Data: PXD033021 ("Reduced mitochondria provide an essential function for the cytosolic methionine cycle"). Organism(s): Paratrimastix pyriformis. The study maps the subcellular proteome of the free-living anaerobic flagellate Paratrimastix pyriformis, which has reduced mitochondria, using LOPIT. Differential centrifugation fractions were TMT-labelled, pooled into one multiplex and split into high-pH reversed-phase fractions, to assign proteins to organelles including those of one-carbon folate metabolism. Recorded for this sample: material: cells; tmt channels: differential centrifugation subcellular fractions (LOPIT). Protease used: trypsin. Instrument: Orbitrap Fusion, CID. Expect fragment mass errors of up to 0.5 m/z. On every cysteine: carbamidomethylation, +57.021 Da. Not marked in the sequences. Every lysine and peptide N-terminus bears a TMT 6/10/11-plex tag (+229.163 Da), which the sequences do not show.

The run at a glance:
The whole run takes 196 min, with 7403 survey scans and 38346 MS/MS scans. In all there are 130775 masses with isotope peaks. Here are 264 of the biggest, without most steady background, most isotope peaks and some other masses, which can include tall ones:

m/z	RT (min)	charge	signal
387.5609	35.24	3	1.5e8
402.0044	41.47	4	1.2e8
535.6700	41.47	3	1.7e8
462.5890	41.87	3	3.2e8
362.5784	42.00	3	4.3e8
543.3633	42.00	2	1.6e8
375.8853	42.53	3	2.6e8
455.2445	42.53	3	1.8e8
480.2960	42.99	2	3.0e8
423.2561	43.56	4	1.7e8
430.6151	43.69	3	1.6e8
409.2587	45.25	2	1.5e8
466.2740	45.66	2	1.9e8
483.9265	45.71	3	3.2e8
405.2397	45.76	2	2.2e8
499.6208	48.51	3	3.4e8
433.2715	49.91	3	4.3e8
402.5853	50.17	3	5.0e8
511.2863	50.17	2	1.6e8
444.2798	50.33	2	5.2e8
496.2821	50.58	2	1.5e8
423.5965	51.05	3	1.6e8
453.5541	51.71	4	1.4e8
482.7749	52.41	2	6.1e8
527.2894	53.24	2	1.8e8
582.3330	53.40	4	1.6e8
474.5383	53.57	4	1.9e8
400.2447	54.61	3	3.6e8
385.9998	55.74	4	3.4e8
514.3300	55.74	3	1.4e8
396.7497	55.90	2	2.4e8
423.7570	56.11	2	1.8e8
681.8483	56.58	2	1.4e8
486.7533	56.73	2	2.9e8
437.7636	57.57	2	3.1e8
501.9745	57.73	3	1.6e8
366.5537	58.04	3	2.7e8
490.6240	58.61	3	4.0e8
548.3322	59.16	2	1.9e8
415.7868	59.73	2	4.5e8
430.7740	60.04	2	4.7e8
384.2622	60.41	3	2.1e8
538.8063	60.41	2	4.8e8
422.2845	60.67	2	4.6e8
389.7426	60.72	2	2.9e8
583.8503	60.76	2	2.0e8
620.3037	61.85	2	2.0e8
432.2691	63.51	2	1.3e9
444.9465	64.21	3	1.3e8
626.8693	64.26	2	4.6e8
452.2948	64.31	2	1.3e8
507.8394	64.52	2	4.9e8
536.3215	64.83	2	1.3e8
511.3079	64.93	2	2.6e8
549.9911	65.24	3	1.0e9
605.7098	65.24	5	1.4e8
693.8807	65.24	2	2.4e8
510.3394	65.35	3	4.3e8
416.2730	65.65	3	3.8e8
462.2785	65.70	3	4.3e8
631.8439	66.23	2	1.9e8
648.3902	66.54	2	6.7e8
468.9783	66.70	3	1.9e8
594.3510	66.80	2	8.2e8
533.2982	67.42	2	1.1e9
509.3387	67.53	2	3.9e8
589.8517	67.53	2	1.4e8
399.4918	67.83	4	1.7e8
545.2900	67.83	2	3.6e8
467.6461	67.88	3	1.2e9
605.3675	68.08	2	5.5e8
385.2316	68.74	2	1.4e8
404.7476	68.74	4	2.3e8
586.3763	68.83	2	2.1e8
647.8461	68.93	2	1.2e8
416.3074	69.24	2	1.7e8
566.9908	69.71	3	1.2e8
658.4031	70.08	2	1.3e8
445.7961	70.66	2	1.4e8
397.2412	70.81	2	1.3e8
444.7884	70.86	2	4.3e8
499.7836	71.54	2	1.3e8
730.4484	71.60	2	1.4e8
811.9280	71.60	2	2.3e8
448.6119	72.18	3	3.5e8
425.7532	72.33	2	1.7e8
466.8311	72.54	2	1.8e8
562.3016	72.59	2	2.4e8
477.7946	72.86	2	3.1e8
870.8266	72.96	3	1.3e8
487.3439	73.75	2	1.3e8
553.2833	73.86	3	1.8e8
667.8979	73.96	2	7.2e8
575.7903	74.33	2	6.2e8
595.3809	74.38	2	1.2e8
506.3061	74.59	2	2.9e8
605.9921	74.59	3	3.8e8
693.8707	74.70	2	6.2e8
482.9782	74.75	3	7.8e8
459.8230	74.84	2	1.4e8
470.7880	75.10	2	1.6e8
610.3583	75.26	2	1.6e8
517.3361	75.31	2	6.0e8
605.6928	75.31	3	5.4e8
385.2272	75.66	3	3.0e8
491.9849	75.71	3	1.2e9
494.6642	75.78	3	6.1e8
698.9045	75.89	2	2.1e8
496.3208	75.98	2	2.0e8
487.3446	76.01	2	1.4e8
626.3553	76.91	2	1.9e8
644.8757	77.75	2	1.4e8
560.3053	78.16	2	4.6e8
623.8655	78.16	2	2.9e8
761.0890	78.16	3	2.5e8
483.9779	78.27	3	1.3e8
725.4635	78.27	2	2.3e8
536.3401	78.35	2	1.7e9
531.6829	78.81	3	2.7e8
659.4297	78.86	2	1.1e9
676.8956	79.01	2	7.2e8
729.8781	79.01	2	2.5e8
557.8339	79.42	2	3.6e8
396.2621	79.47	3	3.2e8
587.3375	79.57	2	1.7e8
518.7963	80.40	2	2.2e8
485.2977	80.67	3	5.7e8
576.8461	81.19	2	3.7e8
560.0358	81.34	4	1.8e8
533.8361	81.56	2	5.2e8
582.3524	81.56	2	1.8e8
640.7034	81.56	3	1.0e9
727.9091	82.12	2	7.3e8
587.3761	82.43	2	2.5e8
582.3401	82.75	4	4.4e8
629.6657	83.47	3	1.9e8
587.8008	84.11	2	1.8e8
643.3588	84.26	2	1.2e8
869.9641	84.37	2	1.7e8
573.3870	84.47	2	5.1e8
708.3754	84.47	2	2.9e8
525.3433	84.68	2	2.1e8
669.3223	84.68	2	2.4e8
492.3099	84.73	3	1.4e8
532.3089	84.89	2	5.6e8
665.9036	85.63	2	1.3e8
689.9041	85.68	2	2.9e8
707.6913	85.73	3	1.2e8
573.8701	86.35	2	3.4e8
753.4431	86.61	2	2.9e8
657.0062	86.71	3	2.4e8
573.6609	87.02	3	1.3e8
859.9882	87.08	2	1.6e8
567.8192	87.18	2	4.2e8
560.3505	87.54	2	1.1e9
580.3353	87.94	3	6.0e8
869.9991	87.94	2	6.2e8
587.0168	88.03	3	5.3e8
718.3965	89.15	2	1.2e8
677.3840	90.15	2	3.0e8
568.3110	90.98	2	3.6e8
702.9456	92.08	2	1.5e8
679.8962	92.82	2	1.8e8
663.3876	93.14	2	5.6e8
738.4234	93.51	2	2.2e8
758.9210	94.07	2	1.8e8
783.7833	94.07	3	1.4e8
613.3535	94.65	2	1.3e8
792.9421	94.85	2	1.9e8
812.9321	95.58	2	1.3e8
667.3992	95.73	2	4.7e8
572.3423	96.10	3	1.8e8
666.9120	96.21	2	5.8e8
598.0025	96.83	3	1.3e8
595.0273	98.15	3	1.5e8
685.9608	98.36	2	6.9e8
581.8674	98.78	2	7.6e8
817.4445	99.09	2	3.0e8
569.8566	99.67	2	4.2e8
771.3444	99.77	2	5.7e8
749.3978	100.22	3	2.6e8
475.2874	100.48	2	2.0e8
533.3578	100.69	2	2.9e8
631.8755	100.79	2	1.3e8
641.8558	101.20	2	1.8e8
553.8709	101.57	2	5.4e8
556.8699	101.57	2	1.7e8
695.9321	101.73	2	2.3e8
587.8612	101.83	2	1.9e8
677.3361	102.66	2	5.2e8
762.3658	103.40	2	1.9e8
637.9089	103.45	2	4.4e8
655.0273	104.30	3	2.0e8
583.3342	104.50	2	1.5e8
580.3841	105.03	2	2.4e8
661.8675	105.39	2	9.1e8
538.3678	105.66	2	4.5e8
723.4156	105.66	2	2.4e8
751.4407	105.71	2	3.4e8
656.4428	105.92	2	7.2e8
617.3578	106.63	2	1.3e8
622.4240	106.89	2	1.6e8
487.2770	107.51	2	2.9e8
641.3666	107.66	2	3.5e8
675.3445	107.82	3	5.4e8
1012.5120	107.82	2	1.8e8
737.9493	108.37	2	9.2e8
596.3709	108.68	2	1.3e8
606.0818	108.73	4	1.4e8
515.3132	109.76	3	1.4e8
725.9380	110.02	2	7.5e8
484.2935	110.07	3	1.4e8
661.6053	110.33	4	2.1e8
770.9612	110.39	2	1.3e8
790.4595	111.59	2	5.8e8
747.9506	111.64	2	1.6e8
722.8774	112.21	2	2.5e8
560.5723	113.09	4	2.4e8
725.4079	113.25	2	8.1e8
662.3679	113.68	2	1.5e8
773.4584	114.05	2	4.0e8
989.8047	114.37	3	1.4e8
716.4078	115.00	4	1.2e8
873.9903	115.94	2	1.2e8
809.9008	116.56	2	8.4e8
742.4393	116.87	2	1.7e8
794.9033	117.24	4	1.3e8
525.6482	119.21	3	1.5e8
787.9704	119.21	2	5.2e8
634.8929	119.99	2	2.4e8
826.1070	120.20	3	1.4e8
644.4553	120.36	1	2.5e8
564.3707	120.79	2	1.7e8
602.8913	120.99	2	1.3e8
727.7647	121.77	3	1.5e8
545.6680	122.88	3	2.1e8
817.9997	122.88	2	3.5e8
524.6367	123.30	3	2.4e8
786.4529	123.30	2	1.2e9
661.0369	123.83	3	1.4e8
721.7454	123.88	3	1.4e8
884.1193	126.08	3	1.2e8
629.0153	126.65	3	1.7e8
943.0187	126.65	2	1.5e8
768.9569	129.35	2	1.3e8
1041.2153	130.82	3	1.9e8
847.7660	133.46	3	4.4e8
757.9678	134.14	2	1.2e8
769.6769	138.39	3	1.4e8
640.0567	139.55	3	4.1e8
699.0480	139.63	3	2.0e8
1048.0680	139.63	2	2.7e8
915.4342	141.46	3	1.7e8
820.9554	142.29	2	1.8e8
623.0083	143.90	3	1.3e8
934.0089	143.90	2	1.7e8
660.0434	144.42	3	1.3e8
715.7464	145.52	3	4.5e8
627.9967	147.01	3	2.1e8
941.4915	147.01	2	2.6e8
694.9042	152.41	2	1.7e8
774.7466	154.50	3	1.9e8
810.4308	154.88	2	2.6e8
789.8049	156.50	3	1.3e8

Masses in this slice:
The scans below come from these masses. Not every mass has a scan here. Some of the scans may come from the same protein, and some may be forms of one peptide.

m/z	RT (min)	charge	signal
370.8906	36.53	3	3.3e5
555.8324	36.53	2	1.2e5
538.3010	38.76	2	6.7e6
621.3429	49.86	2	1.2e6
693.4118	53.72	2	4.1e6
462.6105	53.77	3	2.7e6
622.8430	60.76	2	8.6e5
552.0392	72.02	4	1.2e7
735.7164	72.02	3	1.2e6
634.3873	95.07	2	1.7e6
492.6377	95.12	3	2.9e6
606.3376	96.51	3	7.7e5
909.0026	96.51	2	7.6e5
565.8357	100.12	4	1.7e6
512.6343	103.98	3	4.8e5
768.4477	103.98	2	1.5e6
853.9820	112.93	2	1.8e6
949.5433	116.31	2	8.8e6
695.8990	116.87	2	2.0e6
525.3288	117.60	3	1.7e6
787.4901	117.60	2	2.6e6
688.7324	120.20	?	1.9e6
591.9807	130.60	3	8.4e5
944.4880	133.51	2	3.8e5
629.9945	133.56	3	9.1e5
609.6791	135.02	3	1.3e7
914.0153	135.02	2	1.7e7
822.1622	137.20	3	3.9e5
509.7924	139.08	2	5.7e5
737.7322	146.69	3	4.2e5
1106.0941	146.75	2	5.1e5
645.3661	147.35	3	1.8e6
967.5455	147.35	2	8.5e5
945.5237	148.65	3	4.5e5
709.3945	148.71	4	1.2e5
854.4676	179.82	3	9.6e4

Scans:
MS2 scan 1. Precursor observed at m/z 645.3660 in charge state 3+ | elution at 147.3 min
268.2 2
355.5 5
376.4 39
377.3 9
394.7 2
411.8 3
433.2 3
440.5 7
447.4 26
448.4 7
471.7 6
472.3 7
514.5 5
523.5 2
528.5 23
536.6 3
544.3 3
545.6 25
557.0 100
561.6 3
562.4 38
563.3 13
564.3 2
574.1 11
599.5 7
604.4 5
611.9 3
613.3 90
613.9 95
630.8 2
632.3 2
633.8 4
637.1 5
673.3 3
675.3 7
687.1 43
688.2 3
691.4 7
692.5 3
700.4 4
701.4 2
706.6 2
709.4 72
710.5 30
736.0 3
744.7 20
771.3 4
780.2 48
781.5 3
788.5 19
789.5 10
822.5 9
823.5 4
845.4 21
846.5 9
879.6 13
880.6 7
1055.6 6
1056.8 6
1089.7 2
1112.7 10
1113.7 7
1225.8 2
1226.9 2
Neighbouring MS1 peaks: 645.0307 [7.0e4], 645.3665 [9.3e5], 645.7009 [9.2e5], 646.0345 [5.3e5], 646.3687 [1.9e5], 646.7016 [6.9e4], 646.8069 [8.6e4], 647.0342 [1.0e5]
Peak identities: y1 (376.4), y2 (447.4), y3 (562.4), y4 (709.4), y5 (822.5), y5++ (411.8), y6 (879.6), y8 (1089.7), y8++ (545.6), y9++ (574.1), b4 (604.4), b5 (675.3), b6 (788.5), b7 (845.4), b9 (1055.6), b9++ (528.5), b10 (1112.7), b10++ (557.0), b11 (1225.8), b11++ (613.3), b12++ (687.1), b13++ (744.7), b14++ (780.2), y3-H2O (544.3), y4-H2O (691.4), y1 M+1 (377.3), y2 M+1 (448.4), y3 M+1 (563.3), y4 M+1 (710.5), b6 M+1 (789.5), y5 M+1 (823.5), b7 M+1 (846.5), y6 M+1 (880.6), b10 M+1 (1113.7), b11 M+1 (1226.9)
Candidate: MAGDALGPLGIFDAK, probability 99%
Protein: COP9 signalosome complex subunit 1 (PAPYR_806, A0ABQ8UWF7)

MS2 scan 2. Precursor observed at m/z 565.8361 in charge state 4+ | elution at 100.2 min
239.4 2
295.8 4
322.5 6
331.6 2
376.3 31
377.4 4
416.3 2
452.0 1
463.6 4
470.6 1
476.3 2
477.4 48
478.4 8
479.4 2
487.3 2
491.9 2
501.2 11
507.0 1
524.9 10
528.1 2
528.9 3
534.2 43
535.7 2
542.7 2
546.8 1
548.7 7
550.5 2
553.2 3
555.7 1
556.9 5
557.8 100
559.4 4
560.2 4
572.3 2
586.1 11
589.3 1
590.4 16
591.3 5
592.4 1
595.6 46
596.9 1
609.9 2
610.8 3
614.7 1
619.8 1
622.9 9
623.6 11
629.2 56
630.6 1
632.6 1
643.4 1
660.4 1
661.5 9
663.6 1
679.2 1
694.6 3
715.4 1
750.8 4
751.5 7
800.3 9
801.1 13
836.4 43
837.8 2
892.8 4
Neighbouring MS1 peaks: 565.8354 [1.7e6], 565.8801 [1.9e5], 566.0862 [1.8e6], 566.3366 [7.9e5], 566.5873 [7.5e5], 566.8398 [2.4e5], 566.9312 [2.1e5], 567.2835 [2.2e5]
Peak identities: y1 (376.3), y2 (477.4), y3 (590.4), y3++ (295.8), y4 (661.5), b12+++ (501.2), b13+++ (534.2), b14++ (836.4), b14+++ (557.8), b15++ (892.8), b15+++ (595.6), b16+++ (629.2), y1 M+1 (377.4), y2 M+1 (478.4), y3 M+1 (591.3)
Candidate: VSPFVDAHHPALVAITK, probability 99%
Protein: BOS complex subunit NCLN (PAPYR_1996, A0ABQ8UQJ0)

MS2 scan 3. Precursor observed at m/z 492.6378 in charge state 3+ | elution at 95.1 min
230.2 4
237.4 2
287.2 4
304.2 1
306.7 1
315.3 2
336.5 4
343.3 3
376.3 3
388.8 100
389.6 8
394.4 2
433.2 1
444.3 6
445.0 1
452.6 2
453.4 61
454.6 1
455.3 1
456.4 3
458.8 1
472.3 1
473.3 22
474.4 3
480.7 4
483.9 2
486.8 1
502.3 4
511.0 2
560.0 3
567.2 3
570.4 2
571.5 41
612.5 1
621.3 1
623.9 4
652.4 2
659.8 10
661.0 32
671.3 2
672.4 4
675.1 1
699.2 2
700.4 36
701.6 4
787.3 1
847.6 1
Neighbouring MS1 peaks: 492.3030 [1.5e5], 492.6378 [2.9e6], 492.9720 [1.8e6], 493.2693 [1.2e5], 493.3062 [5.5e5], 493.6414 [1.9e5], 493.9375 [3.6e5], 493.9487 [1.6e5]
Peak identities: y1 (376.3), y2 (473.3), y2++ (237.4), y4++ (388.8), y5++ (453.4), b1 (343.3), b3 (571.5), b4 (700.4), y5-H2O++ (444.3), y2 M+1 (474.4)
Candidate: ILDEFRPK, probability 99%
Protein: Cleavage stimulation factor subunit 3 (PAPYR_179, A0ABQ8UV28)

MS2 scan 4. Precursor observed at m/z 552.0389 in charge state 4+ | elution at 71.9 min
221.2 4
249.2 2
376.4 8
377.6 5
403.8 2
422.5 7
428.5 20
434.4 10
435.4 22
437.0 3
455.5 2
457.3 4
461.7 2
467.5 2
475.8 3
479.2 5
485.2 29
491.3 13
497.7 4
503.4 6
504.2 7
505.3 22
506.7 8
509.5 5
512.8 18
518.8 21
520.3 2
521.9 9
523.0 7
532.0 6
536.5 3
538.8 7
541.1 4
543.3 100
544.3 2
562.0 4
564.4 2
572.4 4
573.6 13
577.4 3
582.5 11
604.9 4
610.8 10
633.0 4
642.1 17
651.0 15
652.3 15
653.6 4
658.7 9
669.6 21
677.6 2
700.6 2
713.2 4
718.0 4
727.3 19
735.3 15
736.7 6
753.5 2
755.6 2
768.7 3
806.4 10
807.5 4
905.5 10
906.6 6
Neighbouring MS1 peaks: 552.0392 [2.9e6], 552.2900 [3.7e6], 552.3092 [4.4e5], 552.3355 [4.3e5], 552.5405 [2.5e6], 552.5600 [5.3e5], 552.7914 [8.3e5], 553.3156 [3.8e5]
Peak identities: y1 (376.4), y2 (505.3), y3 (652.3), y4 (753.5), y7++ (532.0), y8++ (582.5), y9++ (651.0), y9+++ (434.4), y11+++ (491.3), b2 (457.3), b4 (735.3), b5 (806.4), b6 (905.5), b7++ (521.9), b8++ (572.4), b10++ (658.7), b12+++ (518.8), b14+++ or y14-H2O+++ (610.8), b5 M+1 (807.5), b6 M+1 (906.6)
Candidate: QVYDAVHTGDHTFEK, probability 99%
Protein: BOS complex subunit NCLN (PAPYR_1996, A0ABQ8UQJ0)

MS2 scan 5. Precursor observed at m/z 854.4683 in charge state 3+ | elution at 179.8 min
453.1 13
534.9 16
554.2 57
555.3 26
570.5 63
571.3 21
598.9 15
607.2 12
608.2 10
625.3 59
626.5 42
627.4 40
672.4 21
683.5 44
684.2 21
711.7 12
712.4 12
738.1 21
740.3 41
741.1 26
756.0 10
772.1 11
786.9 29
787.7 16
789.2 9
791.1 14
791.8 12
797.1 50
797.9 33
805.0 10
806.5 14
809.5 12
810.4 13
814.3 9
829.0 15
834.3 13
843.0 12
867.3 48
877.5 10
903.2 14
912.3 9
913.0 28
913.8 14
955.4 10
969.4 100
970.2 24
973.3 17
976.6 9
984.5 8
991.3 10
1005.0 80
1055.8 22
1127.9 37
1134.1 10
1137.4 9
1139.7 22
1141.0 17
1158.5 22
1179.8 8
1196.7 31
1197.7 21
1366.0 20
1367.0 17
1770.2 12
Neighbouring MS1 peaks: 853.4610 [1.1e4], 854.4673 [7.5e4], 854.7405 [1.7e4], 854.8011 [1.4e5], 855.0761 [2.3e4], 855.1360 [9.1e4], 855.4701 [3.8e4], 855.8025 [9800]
Peak identities: y3 (453.1), y4 (554.2), y5 (625.3), y7 (809.5), y8 (969.4), y11 (1196.7), y11++ (598.9), b4 (672.4), b7 (955.4), b11 (1366.0), b11++ (683.5), b13++ (740.3), b14++ (797.1), b15++ (877.5), b16++ (913.0), b18++ (1005.0), b20-H2O++ (1127.9), y10++ or b9++ (570.5), y13++ or b12++ (711.7), b9 or y10 (1139.7), y4 M+1 (555.3), y11 M+1 (1197.7), b11 M+1 (1367.0)
Candidate: EVITPADIALIGGLCALATYDR, probability 99%
Protein: COP9 signalosome complex subunit 1 (PAPYR_806, A0ABQ8UWF7)

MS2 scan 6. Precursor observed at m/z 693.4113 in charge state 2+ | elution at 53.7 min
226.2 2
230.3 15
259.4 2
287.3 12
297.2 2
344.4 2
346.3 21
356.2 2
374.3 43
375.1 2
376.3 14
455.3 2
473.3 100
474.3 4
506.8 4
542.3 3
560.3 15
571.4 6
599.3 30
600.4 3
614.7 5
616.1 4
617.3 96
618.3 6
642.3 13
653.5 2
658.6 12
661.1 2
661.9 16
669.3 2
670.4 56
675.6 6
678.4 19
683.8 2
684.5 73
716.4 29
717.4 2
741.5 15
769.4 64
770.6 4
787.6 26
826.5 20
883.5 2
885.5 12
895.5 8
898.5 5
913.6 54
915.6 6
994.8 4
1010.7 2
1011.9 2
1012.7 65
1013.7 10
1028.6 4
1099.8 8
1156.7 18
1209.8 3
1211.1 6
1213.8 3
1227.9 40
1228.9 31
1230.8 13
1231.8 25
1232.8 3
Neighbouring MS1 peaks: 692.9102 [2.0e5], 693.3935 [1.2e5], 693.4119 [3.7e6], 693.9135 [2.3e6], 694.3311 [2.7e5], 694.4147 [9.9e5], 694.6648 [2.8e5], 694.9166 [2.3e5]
Peak identities: y1 (376.3), y2 (473.3), y3 (560.3), y4 (617.3), y5 (716.4), y6 (787.6), y7 (915.6), y8 (1012.7), y8++ (506.8), y9 (1099.8), b1 (287.3), b2 (374.3), b4 (599.3), b5 (670.4), b6 (769.4), b7 (826.5), b8 (913.6), y2-H2O (455.3), y3-H2O (542.3), y7-NH3 (898.5), b2-H2O (356.2), b8-H2O (895.5), a2 (346.3), a4 (571.4), a6 (741.5), a8 (885.5), precursor-H2O++ (684.5), b2 M+1 (375.1), y2 M+1 (474.3), y4 M+1 (618.3), y5 M+1 (717.4), b6 M+1 (770.6), y8 M+1 (1013.7)
Candidate: GSPQAVGSPK, probability 99%
Protein: BOS complex subunit NCLN (PAPYR_1996, A0ABQ8UQJ0)

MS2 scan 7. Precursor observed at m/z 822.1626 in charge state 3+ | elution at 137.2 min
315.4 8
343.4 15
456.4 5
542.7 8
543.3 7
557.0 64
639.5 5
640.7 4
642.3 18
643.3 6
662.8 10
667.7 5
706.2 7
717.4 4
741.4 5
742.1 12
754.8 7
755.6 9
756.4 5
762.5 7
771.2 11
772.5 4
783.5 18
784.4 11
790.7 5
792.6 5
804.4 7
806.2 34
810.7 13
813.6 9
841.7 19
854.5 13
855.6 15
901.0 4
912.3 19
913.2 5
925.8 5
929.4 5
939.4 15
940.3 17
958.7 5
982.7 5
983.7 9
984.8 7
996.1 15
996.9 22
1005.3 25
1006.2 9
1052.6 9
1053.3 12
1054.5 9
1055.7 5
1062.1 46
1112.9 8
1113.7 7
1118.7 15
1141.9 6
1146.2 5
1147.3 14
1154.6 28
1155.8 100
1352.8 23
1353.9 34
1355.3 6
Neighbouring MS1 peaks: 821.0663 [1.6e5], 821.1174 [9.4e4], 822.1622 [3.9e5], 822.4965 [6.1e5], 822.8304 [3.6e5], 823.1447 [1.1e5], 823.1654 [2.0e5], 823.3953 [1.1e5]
Peak identities: y6 (783.5), y7 (854.5), y8 (983.7), y12 (1352.8), y13++ (855.6), y14++ (912.3), y16++ (1005.3), y17++ (1062.1), b1 (343.4), b2 (456.4), b4 (642.3), b5 (755.6), b6 (1112.9), b6++ (557.0), b8++ (662.8), b9++ (706.2), b10++ (741.4), b11++ (806.2), b12++ (841.7), b14++ (939.4), b15++ or y16-H2O++ (996.1), b16++ or y17-H2O++ (1052.6), b4 M+1 (643.3), y6 M+1 (784.4), y8 M+1 (984.8), b6 M+1 (1113.7)
Candidate: LLGELKPNSAEAPVLLWR, probability 99%
Protein: Proteasome activator Blm10 middle HEAT repeats region domain-containing protein (PAPYR_5484, A0ABQ8UKH7)

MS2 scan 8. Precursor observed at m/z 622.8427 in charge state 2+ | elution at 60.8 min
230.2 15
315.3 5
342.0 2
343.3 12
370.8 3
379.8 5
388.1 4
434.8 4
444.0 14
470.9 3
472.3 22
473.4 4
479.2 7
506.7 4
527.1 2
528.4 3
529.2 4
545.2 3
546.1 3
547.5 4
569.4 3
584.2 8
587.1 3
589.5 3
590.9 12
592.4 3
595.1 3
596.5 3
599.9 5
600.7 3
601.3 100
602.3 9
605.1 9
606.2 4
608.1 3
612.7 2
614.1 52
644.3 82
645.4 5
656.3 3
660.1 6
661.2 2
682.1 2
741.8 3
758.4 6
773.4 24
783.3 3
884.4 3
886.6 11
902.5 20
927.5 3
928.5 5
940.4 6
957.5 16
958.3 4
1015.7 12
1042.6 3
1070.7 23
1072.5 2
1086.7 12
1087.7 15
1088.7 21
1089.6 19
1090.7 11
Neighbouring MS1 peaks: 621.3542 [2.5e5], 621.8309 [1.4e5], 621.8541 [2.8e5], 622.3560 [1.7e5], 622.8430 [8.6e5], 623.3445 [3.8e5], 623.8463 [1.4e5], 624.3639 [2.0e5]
Peak identities: y5 (601.3), y7 (773.4), y8 (902.5), b1 (343.3), b2 (472.3), b4 (644.3), b5 (758.4), b7 (957.5), b8 (1070.7), y8-H2O (884.4), b7-NH3 (940.4), a1 (315.3), a8 (1042.6), precursor-H2O++ (614.1), b2 M+1 (473.4), y5 M+1 (602.3), b4 M+1 (645.4)
Candidate: LEGDNQALR, probability 98%
Protein: Taxilin beta (PAPYR_12478, A0ABQ8U1V0)

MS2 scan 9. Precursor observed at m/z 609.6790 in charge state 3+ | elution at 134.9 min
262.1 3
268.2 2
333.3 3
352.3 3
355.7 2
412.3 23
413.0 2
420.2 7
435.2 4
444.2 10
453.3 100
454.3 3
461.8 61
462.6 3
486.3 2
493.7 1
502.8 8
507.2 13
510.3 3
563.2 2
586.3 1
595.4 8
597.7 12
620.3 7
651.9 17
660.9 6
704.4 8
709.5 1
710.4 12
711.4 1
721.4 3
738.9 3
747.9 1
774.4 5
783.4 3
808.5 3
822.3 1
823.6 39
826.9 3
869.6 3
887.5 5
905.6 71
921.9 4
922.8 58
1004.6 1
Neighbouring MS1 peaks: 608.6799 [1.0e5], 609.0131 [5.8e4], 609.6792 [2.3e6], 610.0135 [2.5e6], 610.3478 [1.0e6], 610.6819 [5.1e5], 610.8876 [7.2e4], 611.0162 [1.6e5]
Peak identities: y2 (262.1), y3 (333.3), y4 (420.2), y5 (507.2), y6 (620.3), y7 (721.4), y8 (808.5), y9 (905.6), y9++ (453.3), y10 (1004.6), y10++ (502.8), b3 (563.2), b4 (710.4), b5 (823.6), b5++ (412.3), b6 (922.8), b6++ (461.8), b7++ (510.3), b10++ (660.9), b13++ (783.4), b14++ (826.9), y7-H2O++ (352.3), y9-H2O (887.5), y9-H2O++ (444.2), b9-H2O++ (595.4), b10-H2O++ (651.9), b13-H2O++ (774.4), b11++ or y7-NH3 (704.4), b4 M+1 (711.4)
Candidate: GYLFLVPSTISSASR, probability 99%
Protein: BOS complex subunit NCLN (PAPYR_1996, A0ABQ8UQJ0)

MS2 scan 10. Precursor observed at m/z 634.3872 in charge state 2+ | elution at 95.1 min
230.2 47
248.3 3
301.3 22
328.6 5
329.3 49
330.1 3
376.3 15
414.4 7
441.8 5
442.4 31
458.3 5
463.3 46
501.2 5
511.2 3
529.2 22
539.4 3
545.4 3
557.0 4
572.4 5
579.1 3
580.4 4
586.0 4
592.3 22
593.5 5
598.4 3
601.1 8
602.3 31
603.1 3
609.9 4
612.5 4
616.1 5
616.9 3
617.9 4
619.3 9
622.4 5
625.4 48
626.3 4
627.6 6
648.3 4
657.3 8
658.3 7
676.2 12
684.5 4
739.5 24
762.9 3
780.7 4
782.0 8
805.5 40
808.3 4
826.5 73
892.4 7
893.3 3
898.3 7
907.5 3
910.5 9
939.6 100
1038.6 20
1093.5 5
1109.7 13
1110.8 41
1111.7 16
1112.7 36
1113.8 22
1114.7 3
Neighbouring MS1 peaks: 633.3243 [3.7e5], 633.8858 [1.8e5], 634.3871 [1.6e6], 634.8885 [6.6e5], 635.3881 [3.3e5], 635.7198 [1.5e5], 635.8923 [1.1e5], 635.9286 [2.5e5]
Peak identities: y1 (376.3), y2 (463.3), y3 (592.3), y4 (739.5), y5 (826.5), y6 (939.6), b1 (329.3), b2 (442.4), b3 (529.2), b5 (805.5), b6 (892.4), a1 (301.3), a2 (414.4), precursor-H2O++ (625.4), y3 M+1 (593.5), b6 M+1 (893.3)
Candidate: VLSFESK, probability 99%
Protein: Uncharacterized protein (PAPYR_9106, A0ABQ8U998)

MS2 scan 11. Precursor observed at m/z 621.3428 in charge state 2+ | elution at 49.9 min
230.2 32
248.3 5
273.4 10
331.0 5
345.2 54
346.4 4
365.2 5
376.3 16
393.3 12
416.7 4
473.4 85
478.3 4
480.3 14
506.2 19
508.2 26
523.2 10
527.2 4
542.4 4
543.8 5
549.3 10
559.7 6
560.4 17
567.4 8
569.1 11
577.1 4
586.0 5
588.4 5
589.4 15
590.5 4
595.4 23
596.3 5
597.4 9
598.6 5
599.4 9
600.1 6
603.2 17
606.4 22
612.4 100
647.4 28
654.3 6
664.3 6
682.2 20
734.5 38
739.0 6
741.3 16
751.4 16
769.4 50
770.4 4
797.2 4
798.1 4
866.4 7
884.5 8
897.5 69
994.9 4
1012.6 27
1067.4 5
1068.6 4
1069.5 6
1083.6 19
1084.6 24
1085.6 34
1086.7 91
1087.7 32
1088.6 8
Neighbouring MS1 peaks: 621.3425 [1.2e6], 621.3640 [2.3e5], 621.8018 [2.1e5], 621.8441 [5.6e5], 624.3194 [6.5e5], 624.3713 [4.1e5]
Peak identities: y1 (376.3), y2 (473.4), y3 (560.4), y4 (647.4), y5 (734.5), y6 (897.5), b1 (345.2), b2 (508.2), b3 (595.4), b4 (682.2), b5 (769.4), b6 (866.4), y3-H2O (542.4), b4-H2O (664.3), b5-H2O (751.4), a2 (480.3), a3 (567.4), a4 (654.3), precursor-H2O++ (612.4), b3 M+1 (596.3), b5 M+1 (770.4)
Candidate: DYSSSPK, probability 99%
Protein: COP9 signalosome complex subunit 1 (PAPYR_806, A0ABQ8UWF7)

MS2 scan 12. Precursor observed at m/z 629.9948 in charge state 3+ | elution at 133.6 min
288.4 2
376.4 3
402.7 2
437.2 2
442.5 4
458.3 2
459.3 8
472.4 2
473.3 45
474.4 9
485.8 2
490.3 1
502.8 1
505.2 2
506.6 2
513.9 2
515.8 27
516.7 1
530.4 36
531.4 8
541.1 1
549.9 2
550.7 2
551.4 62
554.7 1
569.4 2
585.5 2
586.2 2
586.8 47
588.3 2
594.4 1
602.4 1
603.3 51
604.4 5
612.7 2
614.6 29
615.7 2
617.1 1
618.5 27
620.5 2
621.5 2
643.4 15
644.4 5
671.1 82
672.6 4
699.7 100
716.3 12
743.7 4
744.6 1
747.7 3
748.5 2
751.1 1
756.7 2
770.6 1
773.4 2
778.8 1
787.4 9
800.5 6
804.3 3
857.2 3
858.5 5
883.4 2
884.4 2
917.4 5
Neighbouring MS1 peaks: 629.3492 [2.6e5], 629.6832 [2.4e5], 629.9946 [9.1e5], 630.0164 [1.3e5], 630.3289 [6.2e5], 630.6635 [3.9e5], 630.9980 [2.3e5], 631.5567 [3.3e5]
Peak identities: y5 (603.3), y6 (716.3), y7 (787.4), y8 (858.5), b5 (804.3), b6 (917.4), b6++ (459.3), b7++ (515.8), b8++ (551.4), b9++ (586.8)
Candidate: NMEEALLAALPEDSR, probability 99%
Protein: BOS complex subunit NCLN (PAPYR_1996, A0ABQ8UQJ0)

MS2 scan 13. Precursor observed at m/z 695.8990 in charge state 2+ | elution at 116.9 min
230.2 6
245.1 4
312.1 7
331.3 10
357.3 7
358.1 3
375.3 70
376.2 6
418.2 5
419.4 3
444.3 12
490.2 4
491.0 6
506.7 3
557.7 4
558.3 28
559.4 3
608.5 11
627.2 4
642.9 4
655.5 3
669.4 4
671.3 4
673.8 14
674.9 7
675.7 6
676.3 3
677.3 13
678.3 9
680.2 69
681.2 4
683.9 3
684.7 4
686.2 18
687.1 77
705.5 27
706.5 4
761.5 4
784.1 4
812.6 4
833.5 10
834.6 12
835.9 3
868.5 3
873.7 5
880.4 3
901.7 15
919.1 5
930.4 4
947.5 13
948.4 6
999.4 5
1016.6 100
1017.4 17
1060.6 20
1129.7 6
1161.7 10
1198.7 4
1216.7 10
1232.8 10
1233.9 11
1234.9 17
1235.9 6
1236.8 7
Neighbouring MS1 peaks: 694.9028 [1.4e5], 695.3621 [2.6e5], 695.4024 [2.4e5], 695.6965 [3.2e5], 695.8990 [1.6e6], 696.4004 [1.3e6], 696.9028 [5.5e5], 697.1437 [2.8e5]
Peak identities: y3 (375.3), y4 (490.2), y7 (833.5), y8 (947.5), y9 (1060.6), b1 (331.3), b2 (444.3), b3 (558.3), b4 (705.5), b7 (1016.6), b8 (1129.7), b9 (1216.7), y2-NH3 (245.1), y3-H2O (357.3), y6-NH3 (669.4), y8-NH3 (930.4), b9-H2O (1198.7), a4 (677.3), precursor-H2O++ (687.1), y3 M+1 (376.2), b3 M+1 (559.4), b4 M+1 (706.5), y8 M+1 (948.4), b7 M+1 (1017.4)
Candidate: TLNFPVDLSR, probability 99%
Protein: protein-tyrosine-phosphatase (PAPYR_8342, A0ABQ8UDJ4)

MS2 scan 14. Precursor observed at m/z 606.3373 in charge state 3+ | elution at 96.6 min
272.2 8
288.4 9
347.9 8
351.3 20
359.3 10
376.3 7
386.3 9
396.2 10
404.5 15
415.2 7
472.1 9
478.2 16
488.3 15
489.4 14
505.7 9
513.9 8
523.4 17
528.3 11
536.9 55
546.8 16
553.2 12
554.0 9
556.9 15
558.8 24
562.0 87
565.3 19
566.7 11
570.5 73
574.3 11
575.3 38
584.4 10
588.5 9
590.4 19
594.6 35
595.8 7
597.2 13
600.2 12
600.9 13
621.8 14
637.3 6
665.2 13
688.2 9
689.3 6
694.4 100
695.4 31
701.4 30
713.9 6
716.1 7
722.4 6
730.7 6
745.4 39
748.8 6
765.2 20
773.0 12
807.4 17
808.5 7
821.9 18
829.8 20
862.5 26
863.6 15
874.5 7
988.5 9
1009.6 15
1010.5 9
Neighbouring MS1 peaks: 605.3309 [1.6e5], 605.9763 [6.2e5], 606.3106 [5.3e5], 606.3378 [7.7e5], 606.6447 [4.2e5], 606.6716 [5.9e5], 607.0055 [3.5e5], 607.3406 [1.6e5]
Peak identities: y3 (359.3), y4 (488.3), y5 (575.3), y6 (688.2), y7 (745.4), y8 (874.5), y9 (988.5), y10++ (558.8), b5 (701.4), b6++ (415.2), b8++ (536.9), b9++ (565.3), b10++ (621.8), b14++ (821.9), a4 (574.3), y5++ or y2 (288.4), b11++ or y12++ (665.2)
Candidate: SATLVQNEGLSEALR, probability 99%
Protein: Cation-transporting ATPase (PAPYR_2461, A0ABQ8UPB3)

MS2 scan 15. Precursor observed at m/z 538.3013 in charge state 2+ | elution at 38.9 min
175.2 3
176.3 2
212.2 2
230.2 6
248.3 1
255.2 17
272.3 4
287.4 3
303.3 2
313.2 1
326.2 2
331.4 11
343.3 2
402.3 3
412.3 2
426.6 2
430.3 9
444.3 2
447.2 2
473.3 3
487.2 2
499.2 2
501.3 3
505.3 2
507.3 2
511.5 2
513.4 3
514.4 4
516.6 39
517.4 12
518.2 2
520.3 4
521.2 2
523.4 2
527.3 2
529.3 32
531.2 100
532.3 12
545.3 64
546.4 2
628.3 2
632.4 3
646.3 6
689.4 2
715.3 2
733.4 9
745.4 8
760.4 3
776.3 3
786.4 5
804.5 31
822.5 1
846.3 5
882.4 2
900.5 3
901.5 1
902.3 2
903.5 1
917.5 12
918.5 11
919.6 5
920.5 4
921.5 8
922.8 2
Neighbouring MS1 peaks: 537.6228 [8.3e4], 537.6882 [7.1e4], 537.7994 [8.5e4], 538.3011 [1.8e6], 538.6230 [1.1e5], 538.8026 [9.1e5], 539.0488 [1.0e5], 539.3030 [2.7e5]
Peak identities: y1 (175.2), y2 (272.3), y3 (343.3), y5 (531.2), y6 (646.3), y7 (745.4), b1 (331.4), b2 (430.3), b3 (545.3), b4 (632.4), b5 (733.4), b6 (804.5), y2-NH3 (255.2), y5-H2O (513.4), y5-NH3 (514.4), b5-H2O (715.3), b6-H2O (786.4), a1 (303.3), a2 (402.3), precursor-H2O++ (529.3), y5 M+1 (532.3), b3 M+1 (546.4)
Candidate: TVDSTAPR, probability 99%
Protein: BOS complex subunit NCLN (PAPYR_1996, A0ABQ8UQJ0)

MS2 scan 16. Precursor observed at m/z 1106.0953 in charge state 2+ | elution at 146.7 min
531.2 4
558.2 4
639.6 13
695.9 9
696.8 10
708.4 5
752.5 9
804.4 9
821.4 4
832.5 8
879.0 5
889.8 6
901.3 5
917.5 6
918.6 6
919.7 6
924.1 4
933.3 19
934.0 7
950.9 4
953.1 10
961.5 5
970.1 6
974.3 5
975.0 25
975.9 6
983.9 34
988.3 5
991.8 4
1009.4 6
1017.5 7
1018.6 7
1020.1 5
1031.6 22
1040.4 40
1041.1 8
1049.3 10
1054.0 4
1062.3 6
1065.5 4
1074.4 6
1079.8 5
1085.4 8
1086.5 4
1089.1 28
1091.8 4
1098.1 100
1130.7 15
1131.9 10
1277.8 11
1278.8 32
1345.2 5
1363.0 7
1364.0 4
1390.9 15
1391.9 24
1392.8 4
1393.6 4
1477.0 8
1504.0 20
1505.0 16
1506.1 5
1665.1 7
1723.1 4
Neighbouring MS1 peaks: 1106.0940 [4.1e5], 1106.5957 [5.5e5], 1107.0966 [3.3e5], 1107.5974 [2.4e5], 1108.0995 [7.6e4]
Peak identities: y7 (708.4), y8 (821.4), b6 (918.6), b7 (1017.5), b8 (1130.7), b9 (1277.8), b9++ (639.6), b10 (1390.9), b10++ (695.9), b11 (1504.0), b11++ (752.5), b12++ (832.5), b15++ (933.3), b16++ (983.9), b17++ (1040.4), y6-NH3 (531.2), y9-NH3 (917.5), y8-NH3 or b5 (804.4), b8 M+1 (1131.9), b11 M+1 (1505.0)
Candidate: SRPAYNVLFLLCGGSTLN, probability 99%
Protein: BOS complex subunit NCLN (PAPYR_1996, A0ABQ8UQJ0)

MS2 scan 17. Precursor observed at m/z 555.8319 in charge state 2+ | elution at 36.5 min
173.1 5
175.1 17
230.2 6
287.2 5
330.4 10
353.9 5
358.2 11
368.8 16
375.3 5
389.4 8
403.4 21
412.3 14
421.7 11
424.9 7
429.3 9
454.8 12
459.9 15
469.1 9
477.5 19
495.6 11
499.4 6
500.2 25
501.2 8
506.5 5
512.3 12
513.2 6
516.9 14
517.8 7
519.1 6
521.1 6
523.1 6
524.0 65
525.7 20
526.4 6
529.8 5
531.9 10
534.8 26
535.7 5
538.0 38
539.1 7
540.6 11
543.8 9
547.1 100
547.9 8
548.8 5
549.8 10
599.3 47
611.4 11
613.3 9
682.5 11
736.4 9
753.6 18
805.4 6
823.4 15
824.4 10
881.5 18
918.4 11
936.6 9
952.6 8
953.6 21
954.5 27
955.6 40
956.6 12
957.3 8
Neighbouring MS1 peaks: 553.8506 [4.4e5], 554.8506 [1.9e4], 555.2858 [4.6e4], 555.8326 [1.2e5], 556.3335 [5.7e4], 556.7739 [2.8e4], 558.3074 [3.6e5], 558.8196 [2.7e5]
Peak identities: y1 (175.1), y3 (375.3), y4 (512.3), y5 (611.4), y6 (682.5), y8 (824.4), b1 (287.2), b2 (358.2), b3 (429.3), b4 (500.2), b5 (599.3), b7 (823.4), b8 (936.6), b7-H2O (805.4), b8-H2O (918.4), b6 or y7-NH3 (736.4), precursor-H2O++ (547.1), b4 M+1 (501.2)
Candidate: GAAAVHSIR, probability 99%
Protein: protein-tyrosine-phosphatase (PAPYR_8342, A0ABQ8UDJ4)

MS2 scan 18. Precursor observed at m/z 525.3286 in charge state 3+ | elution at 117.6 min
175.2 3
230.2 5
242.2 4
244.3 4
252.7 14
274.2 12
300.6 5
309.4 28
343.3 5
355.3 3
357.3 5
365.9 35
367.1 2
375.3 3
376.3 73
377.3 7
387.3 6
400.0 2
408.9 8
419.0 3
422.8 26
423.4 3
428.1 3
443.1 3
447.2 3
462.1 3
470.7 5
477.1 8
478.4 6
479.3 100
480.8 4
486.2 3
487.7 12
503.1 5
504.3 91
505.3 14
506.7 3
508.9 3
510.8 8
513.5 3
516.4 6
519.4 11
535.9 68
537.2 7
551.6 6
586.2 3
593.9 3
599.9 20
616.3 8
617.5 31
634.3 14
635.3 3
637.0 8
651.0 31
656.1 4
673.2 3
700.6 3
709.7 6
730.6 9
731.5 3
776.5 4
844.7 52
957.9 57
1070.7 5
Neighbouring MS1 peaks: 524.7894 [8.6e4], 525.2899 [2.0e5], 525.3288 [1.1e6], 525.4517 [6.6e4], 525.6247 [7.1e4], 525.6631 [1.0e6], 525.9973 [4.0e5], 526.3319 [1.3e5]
Peak identities: y1 (376.3), y2 (504.3), y2++ (252.7), y3 (617.5), y3++ (309.4), y4 (730.6), y4++ (365.9), b3 (634.3), b5 (844.7), b6++ (479.3), b7 (1070.7), b5++ or y5++ (422.8), b8++ or y8-H2O++ (599.9), precursor-H2O+++ (519.4), y1 M+1 (377.3), b3 M+1 (635.3)
Candidate: QFEPILLQK, probability 99%
Protein: BOS complex subunit NCLN (PAPYR_1996, A0ABQ8UQJ0)

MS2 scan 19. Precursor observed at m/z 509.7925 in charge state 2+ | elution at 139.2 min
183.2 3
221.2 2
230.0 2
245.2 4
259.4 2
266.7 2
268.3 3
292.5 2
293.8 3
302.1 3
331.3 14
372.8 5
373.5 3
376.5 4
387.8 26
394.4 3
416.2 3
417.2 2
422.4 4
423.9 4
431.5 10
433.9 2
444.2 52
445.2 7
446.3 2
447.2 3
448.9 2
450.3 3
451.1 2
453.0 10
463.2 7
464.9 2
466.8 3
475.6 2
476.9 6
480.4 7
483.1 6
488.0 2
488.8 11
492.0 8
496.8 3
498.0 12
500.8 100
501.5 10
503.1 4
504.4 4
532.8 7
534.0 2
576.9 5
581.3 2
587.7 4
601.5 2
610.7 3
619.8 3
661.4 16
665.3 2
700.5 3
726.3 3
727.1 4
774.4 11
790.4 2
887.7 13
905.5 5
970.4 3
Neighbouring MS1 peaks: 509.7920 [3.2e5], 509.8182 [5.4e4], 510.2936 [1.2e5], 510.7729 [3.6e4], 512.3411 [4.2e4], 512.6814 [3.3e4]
Peak identities: none
Candidate: unidentified

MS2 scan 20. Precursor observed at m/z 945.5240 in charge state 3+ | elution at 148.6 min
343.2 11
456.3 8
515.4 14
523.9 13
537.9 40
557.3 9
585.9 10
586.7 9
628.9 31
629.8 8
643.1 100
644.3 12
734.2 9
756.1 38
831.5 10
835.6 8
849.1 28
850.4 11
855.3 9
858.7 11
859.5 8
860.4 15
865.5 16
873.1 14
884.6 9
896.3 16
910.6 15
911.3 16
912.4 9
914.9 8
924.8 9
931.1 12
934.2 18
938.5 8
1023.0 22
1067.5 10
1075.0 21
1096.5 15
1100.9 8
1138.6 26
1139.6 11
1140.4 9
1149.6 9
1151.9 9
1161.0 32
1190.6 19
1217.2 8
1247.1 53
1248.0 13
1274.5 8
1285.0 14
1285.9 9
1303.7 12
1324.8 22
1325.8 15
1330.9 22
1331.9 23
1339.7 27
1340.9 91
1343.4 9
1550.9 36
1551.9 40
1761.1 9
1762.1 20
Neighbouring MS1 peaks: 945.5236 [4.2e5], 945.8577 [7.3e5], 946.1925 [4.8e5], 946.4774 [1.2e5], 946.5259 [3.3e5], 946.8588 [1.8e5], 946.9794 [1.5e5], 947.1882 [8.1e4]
Peak identities: y4 (515.4), y7 (938.5), y8 (1067.5), y9 (1138.6), y11 (1324.8), y13 (1550.9), y15 (1761.1), y18++ (1190.6), y19++ (1247.1), b1 (343.2), b2 (456.3), b3 (557.3), b5++ (537.9), b7 (1285.0), b7++ (643.1), b9++ (756.1), b11++ (849.1), b12++ (884.6), b14++ (1023.0), b15++ (1096.5), b16++ (1161.0), b17++ (1217.2), b19++ (1330.9), b16-H2O++ (1151.9), y9 M+1 (1139.6), b7 M+1 (1285.9), y11 M+1 (1325.8), y13 M+1 (1551.9)
Candidate: ILTCKPLPEGEAEFFELLNR, probability 99%
Protein: poly(A)-specific ribonuclease (PAPYR_7742, A0ABQ8UDQ9)

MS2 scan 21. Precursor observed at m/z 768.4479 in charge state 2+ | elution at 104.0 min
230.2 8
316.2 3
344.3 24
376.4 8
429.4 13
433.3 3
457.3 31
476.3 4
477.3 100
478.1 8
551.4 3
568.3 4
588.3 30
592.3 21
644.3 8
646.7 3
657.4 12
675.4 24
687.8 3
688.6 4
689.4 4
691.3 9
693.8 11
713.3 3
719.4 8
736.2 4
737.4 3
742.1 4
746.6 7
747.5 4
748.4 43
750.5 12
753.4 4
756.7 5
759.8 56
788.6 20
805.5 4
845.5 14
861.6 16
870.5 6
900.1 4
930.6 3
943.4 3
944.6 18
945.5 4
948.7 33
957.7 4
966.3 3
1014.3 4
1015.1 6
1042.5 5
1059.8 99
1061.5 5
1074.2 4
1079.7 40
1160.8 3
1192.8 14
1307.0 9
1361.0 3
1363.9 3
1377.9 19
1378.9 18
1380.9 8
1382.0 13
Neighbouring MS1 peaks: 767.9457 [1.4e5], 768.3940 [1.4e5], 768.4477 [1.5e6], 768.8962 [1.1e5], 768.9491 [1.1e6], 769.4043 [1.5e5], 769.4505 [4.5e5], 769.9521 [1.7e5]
Peak identities: y1 (376.4), y2 (477.3), y3 (592.3), y4 (691.3), y5 (748.4), y6 (861.6), y7 (948.7), y8 (1079.7), y9 (1192.8), b1 (344.3), b2 (457.3), b3 (588.3), b4 (675.4), b5 (788.6), b6 (845.5), b7 (944.6), b8 (1059.8), y7-H2O (930.6), y8-H2O (1061.5), b4-H2O (657.4), b8-NH3 (1042.5), a1 (316.2), a2 (429.4), precursor-H2O++ (759.8), y2 M+1 (478.1), b7 M+1 (945.5)
Candidate: NIMSLGVDTK, probability 99%
Protein: Cation-transporting ATPase (PAPYR_2461, A0ABQ8UPB3)

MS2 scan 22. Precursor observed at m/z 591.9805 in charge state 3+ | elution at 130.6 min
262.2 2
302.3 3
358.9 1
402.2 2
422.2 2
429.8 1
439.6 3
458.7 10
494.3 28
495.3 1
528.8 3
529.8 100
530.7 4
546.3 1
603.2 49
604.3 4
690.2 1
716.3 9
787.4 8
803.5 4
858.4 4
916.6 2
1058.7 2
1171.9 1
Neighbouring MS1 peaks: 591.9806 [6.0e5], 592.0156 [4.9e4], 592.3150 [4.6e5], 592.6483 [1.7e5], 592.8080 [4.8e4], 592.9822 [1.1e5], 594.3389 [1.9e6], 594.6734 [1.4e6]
Relative to scan 12, the neutral mass is about 114.04 Da lighter. Shared peaks include that scan's y5, y6, y7 and y8. Moved by the same mass, divided by the ion's charge: that scan's b6 to 803.5 (b5 here), b7++ to 458.7 (b6++ here), b8++ to 494.3 (b7++ here), b9++ to 529.8 (b8++ here).
Peak identities: y2 (262.2), y5 (603.2), y5++ (302.3), y6 (716.3), y7 (787.4), y8 (858.4), b5 (803.5), b6 (916.6), b6++ (458.7), b7++ (494.3), b8 (1058.7), b8++ (529.8), y5 M+1 (604.3)
Candidate: MEEALLAALPEDSR, probability 99%
Protein: BOS complex subunit NCLN (PAPYR_1996, A0ABQ8UQJ0)

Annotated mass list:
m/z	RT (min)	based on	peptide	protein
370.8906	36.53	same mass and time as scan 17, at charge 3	GAAAVHSIR	protein-tyrosine-phosphatase (A0ABQ8UDJ4)
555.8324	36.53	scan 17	GAAAVHSIR	protein-tyrosine-phosphatase (A0ABQ8UDJ4)
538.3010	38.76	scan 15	TVDSTAPR	BOS complex subunit NCLN (A0ABQ8UQJ0)
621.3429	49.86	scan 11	DYSSSPK	COP9 signalosome complex subunit 1 (A0ABQ8UWF7)
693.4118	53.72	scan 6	GSPQAVGSPK	BOS complex subunit NCLN (A0ABQ8UQJ0)
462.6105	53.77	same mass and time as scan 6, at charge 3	GSPQAVGSPK	BOS complex subunit NCLN (A0ABQ8UQJ0)
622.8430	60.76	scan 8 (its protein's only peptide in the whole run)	LEGDNQALR	Taxilin beta (A0ABQ8U1V0) (rests on one peptide)
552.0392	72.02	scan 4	QVYDAVHTGDHTFEK	BOS complex subunit NCLN (A0ABQ8UQJ0)
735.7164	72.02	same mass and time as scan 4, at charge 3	QVYDAVHTGDHTFEK	BOS complex subunit NCLN (A0ABQ8UQJ0)
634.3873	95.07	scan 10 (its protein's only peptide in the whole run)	VLSFESK	Uncharacterized protein (A0ABQ8U998) (rests on one peptide)
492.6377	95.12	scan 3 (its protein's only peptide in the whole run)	ILDEFRPK	Cleavage stimulation factor subunit 3 (A0ABQ8UV28) (rests on one peptide)
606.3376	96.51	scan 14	SATLVQNEGLSEALR	Cation-transporting ATPase (A0ABQ8UPB3)
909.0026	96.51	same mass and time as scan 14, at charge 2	SATLVQNEGLSEALR	Cation-transporting ATPase (A0ABQ8UPB3)
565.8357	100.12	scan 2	VSPFVDAHHPALVAITK	BOS complex subunit NCLN (A0ABQ8UQJ0)
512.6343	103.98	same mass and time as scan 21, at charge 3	NIMSLGVDTK	Cation-transporting ATPase (A0ABQ8UPB3)
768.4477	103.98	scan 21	NIMSLGVDTK	Cation-transporting ATPase (A0ABQ8UPB3)
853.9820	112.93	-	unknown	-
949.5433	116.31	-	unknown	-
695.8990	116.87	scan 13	TLNFPVDLSR	protein-tyrosine-phosphatase (A0ABQ8UDJ4)
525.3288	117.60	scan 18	QFEPILLQK	BOS complex subunit NCLN (A0ABQ8UQJ0)
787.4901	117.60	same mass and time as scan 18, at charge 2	QFEPILLQK	BOS complex subunit NCLN (A0ABQ8UQJ0)
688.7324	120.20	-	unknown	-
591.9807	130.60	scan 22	MEEALLAALPEDSR	BOS complex subunit NCLN (A0ABQ8UQJ0)
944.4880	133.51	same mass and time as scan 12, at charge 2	NMEEALLAALPEDSR	BOS complex subunit NCLN (A0ABQ8UQJ0)
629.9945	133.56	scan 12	NMEEALLAALPEDSR	BOS complex subunit NCLN (A0ABQ8UQJ0)
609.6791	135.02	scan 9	GYLFLVPSTISSASR	BOS complex subunit NCLN (A0ABQ8UQJ0)
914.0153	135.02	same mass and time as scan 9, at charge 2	GYLFLVPSTISSASR	BOS complex subunit NCLN (A0ABQ8UQJ0)
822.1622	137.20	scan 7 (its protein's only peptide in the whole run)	LLGELKPNSAEAPVLLWR	Proteasome activator Blm10 middle HEAT repeats region domain-containing protein (A0ABQ8UKH7) (rests on one peptide)
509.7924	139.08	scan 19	unknown	-
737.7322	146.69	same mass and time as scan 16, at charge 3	SRPAYNVLFLLCGGSTLN	BOS complex subunit NCLN (A0ABQ8UQJ0)
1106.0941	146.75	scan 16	SRPAYNVLFLLCGGSTLN	BOS complex subunit NCLN (A0ABQ8UQJ0)
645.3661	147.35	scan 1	MAGDALGPLGIFDAK	COP9 signalosome complex subunit 1 (A0ABQ8UWF7)
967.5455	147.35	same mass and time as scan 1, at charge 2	MAGDALGPLGIFDAK	COP9 signalosome complex subunit 1 (A0ABQ8UWF7)
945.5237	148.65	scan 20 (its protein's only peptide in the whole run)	ILTCKPLPEGEAEFFELLNR	poly(A)-specific ribonuclease (A0ABQ8UDQ9) (rests on one peptide)
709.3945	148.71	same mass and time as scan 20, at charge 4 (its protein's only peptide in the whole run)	ILTCKPLPEGEAEFFELLNR	poly(A)-specific ribonuclease (A0ABQ8UDQ9) (rests on one peptide)
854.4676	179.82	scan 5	EVITPADIALIGGLCALATYDR	COP9 signalosome complex subunit 1 (A0ABQ8UWF7)

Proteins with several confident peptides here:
- Scans 1, 5 and 11: 3 peptides of COP9 signalosome complex subunit 1 (PAPYR_806, A0ABQ8UWF7). These scans cover residues 101-115, 176-182 and 266-287 of its 373 residues.
- Scans 2, 4, 6, 9, 12, 15, 16, 18 and 22: 9 peptides of BOS complex subunit NCLN (PAPYR_1996, A0ABQ8UQJ0). These scans cover residues 78-92, 97-105, 122-136, 143-152, 216-233, 267-274, 326-340 and 433-449 of its 528 residues.
- Scans 13 and 17: 2 peptides of protein-tyrosine-phosphatase (PAPYR_8342, A0ABQ8UDJ4). These scans cover residues 189-197 and 872-881 of its 1071 residues.
- Scans 14 and 21: 2 peptides of Cation-transporting ATPase (PAPYR_2461, A0ABQ8UPB3). These scans cover residues 198-207 and 555-569 of its 1042 residues.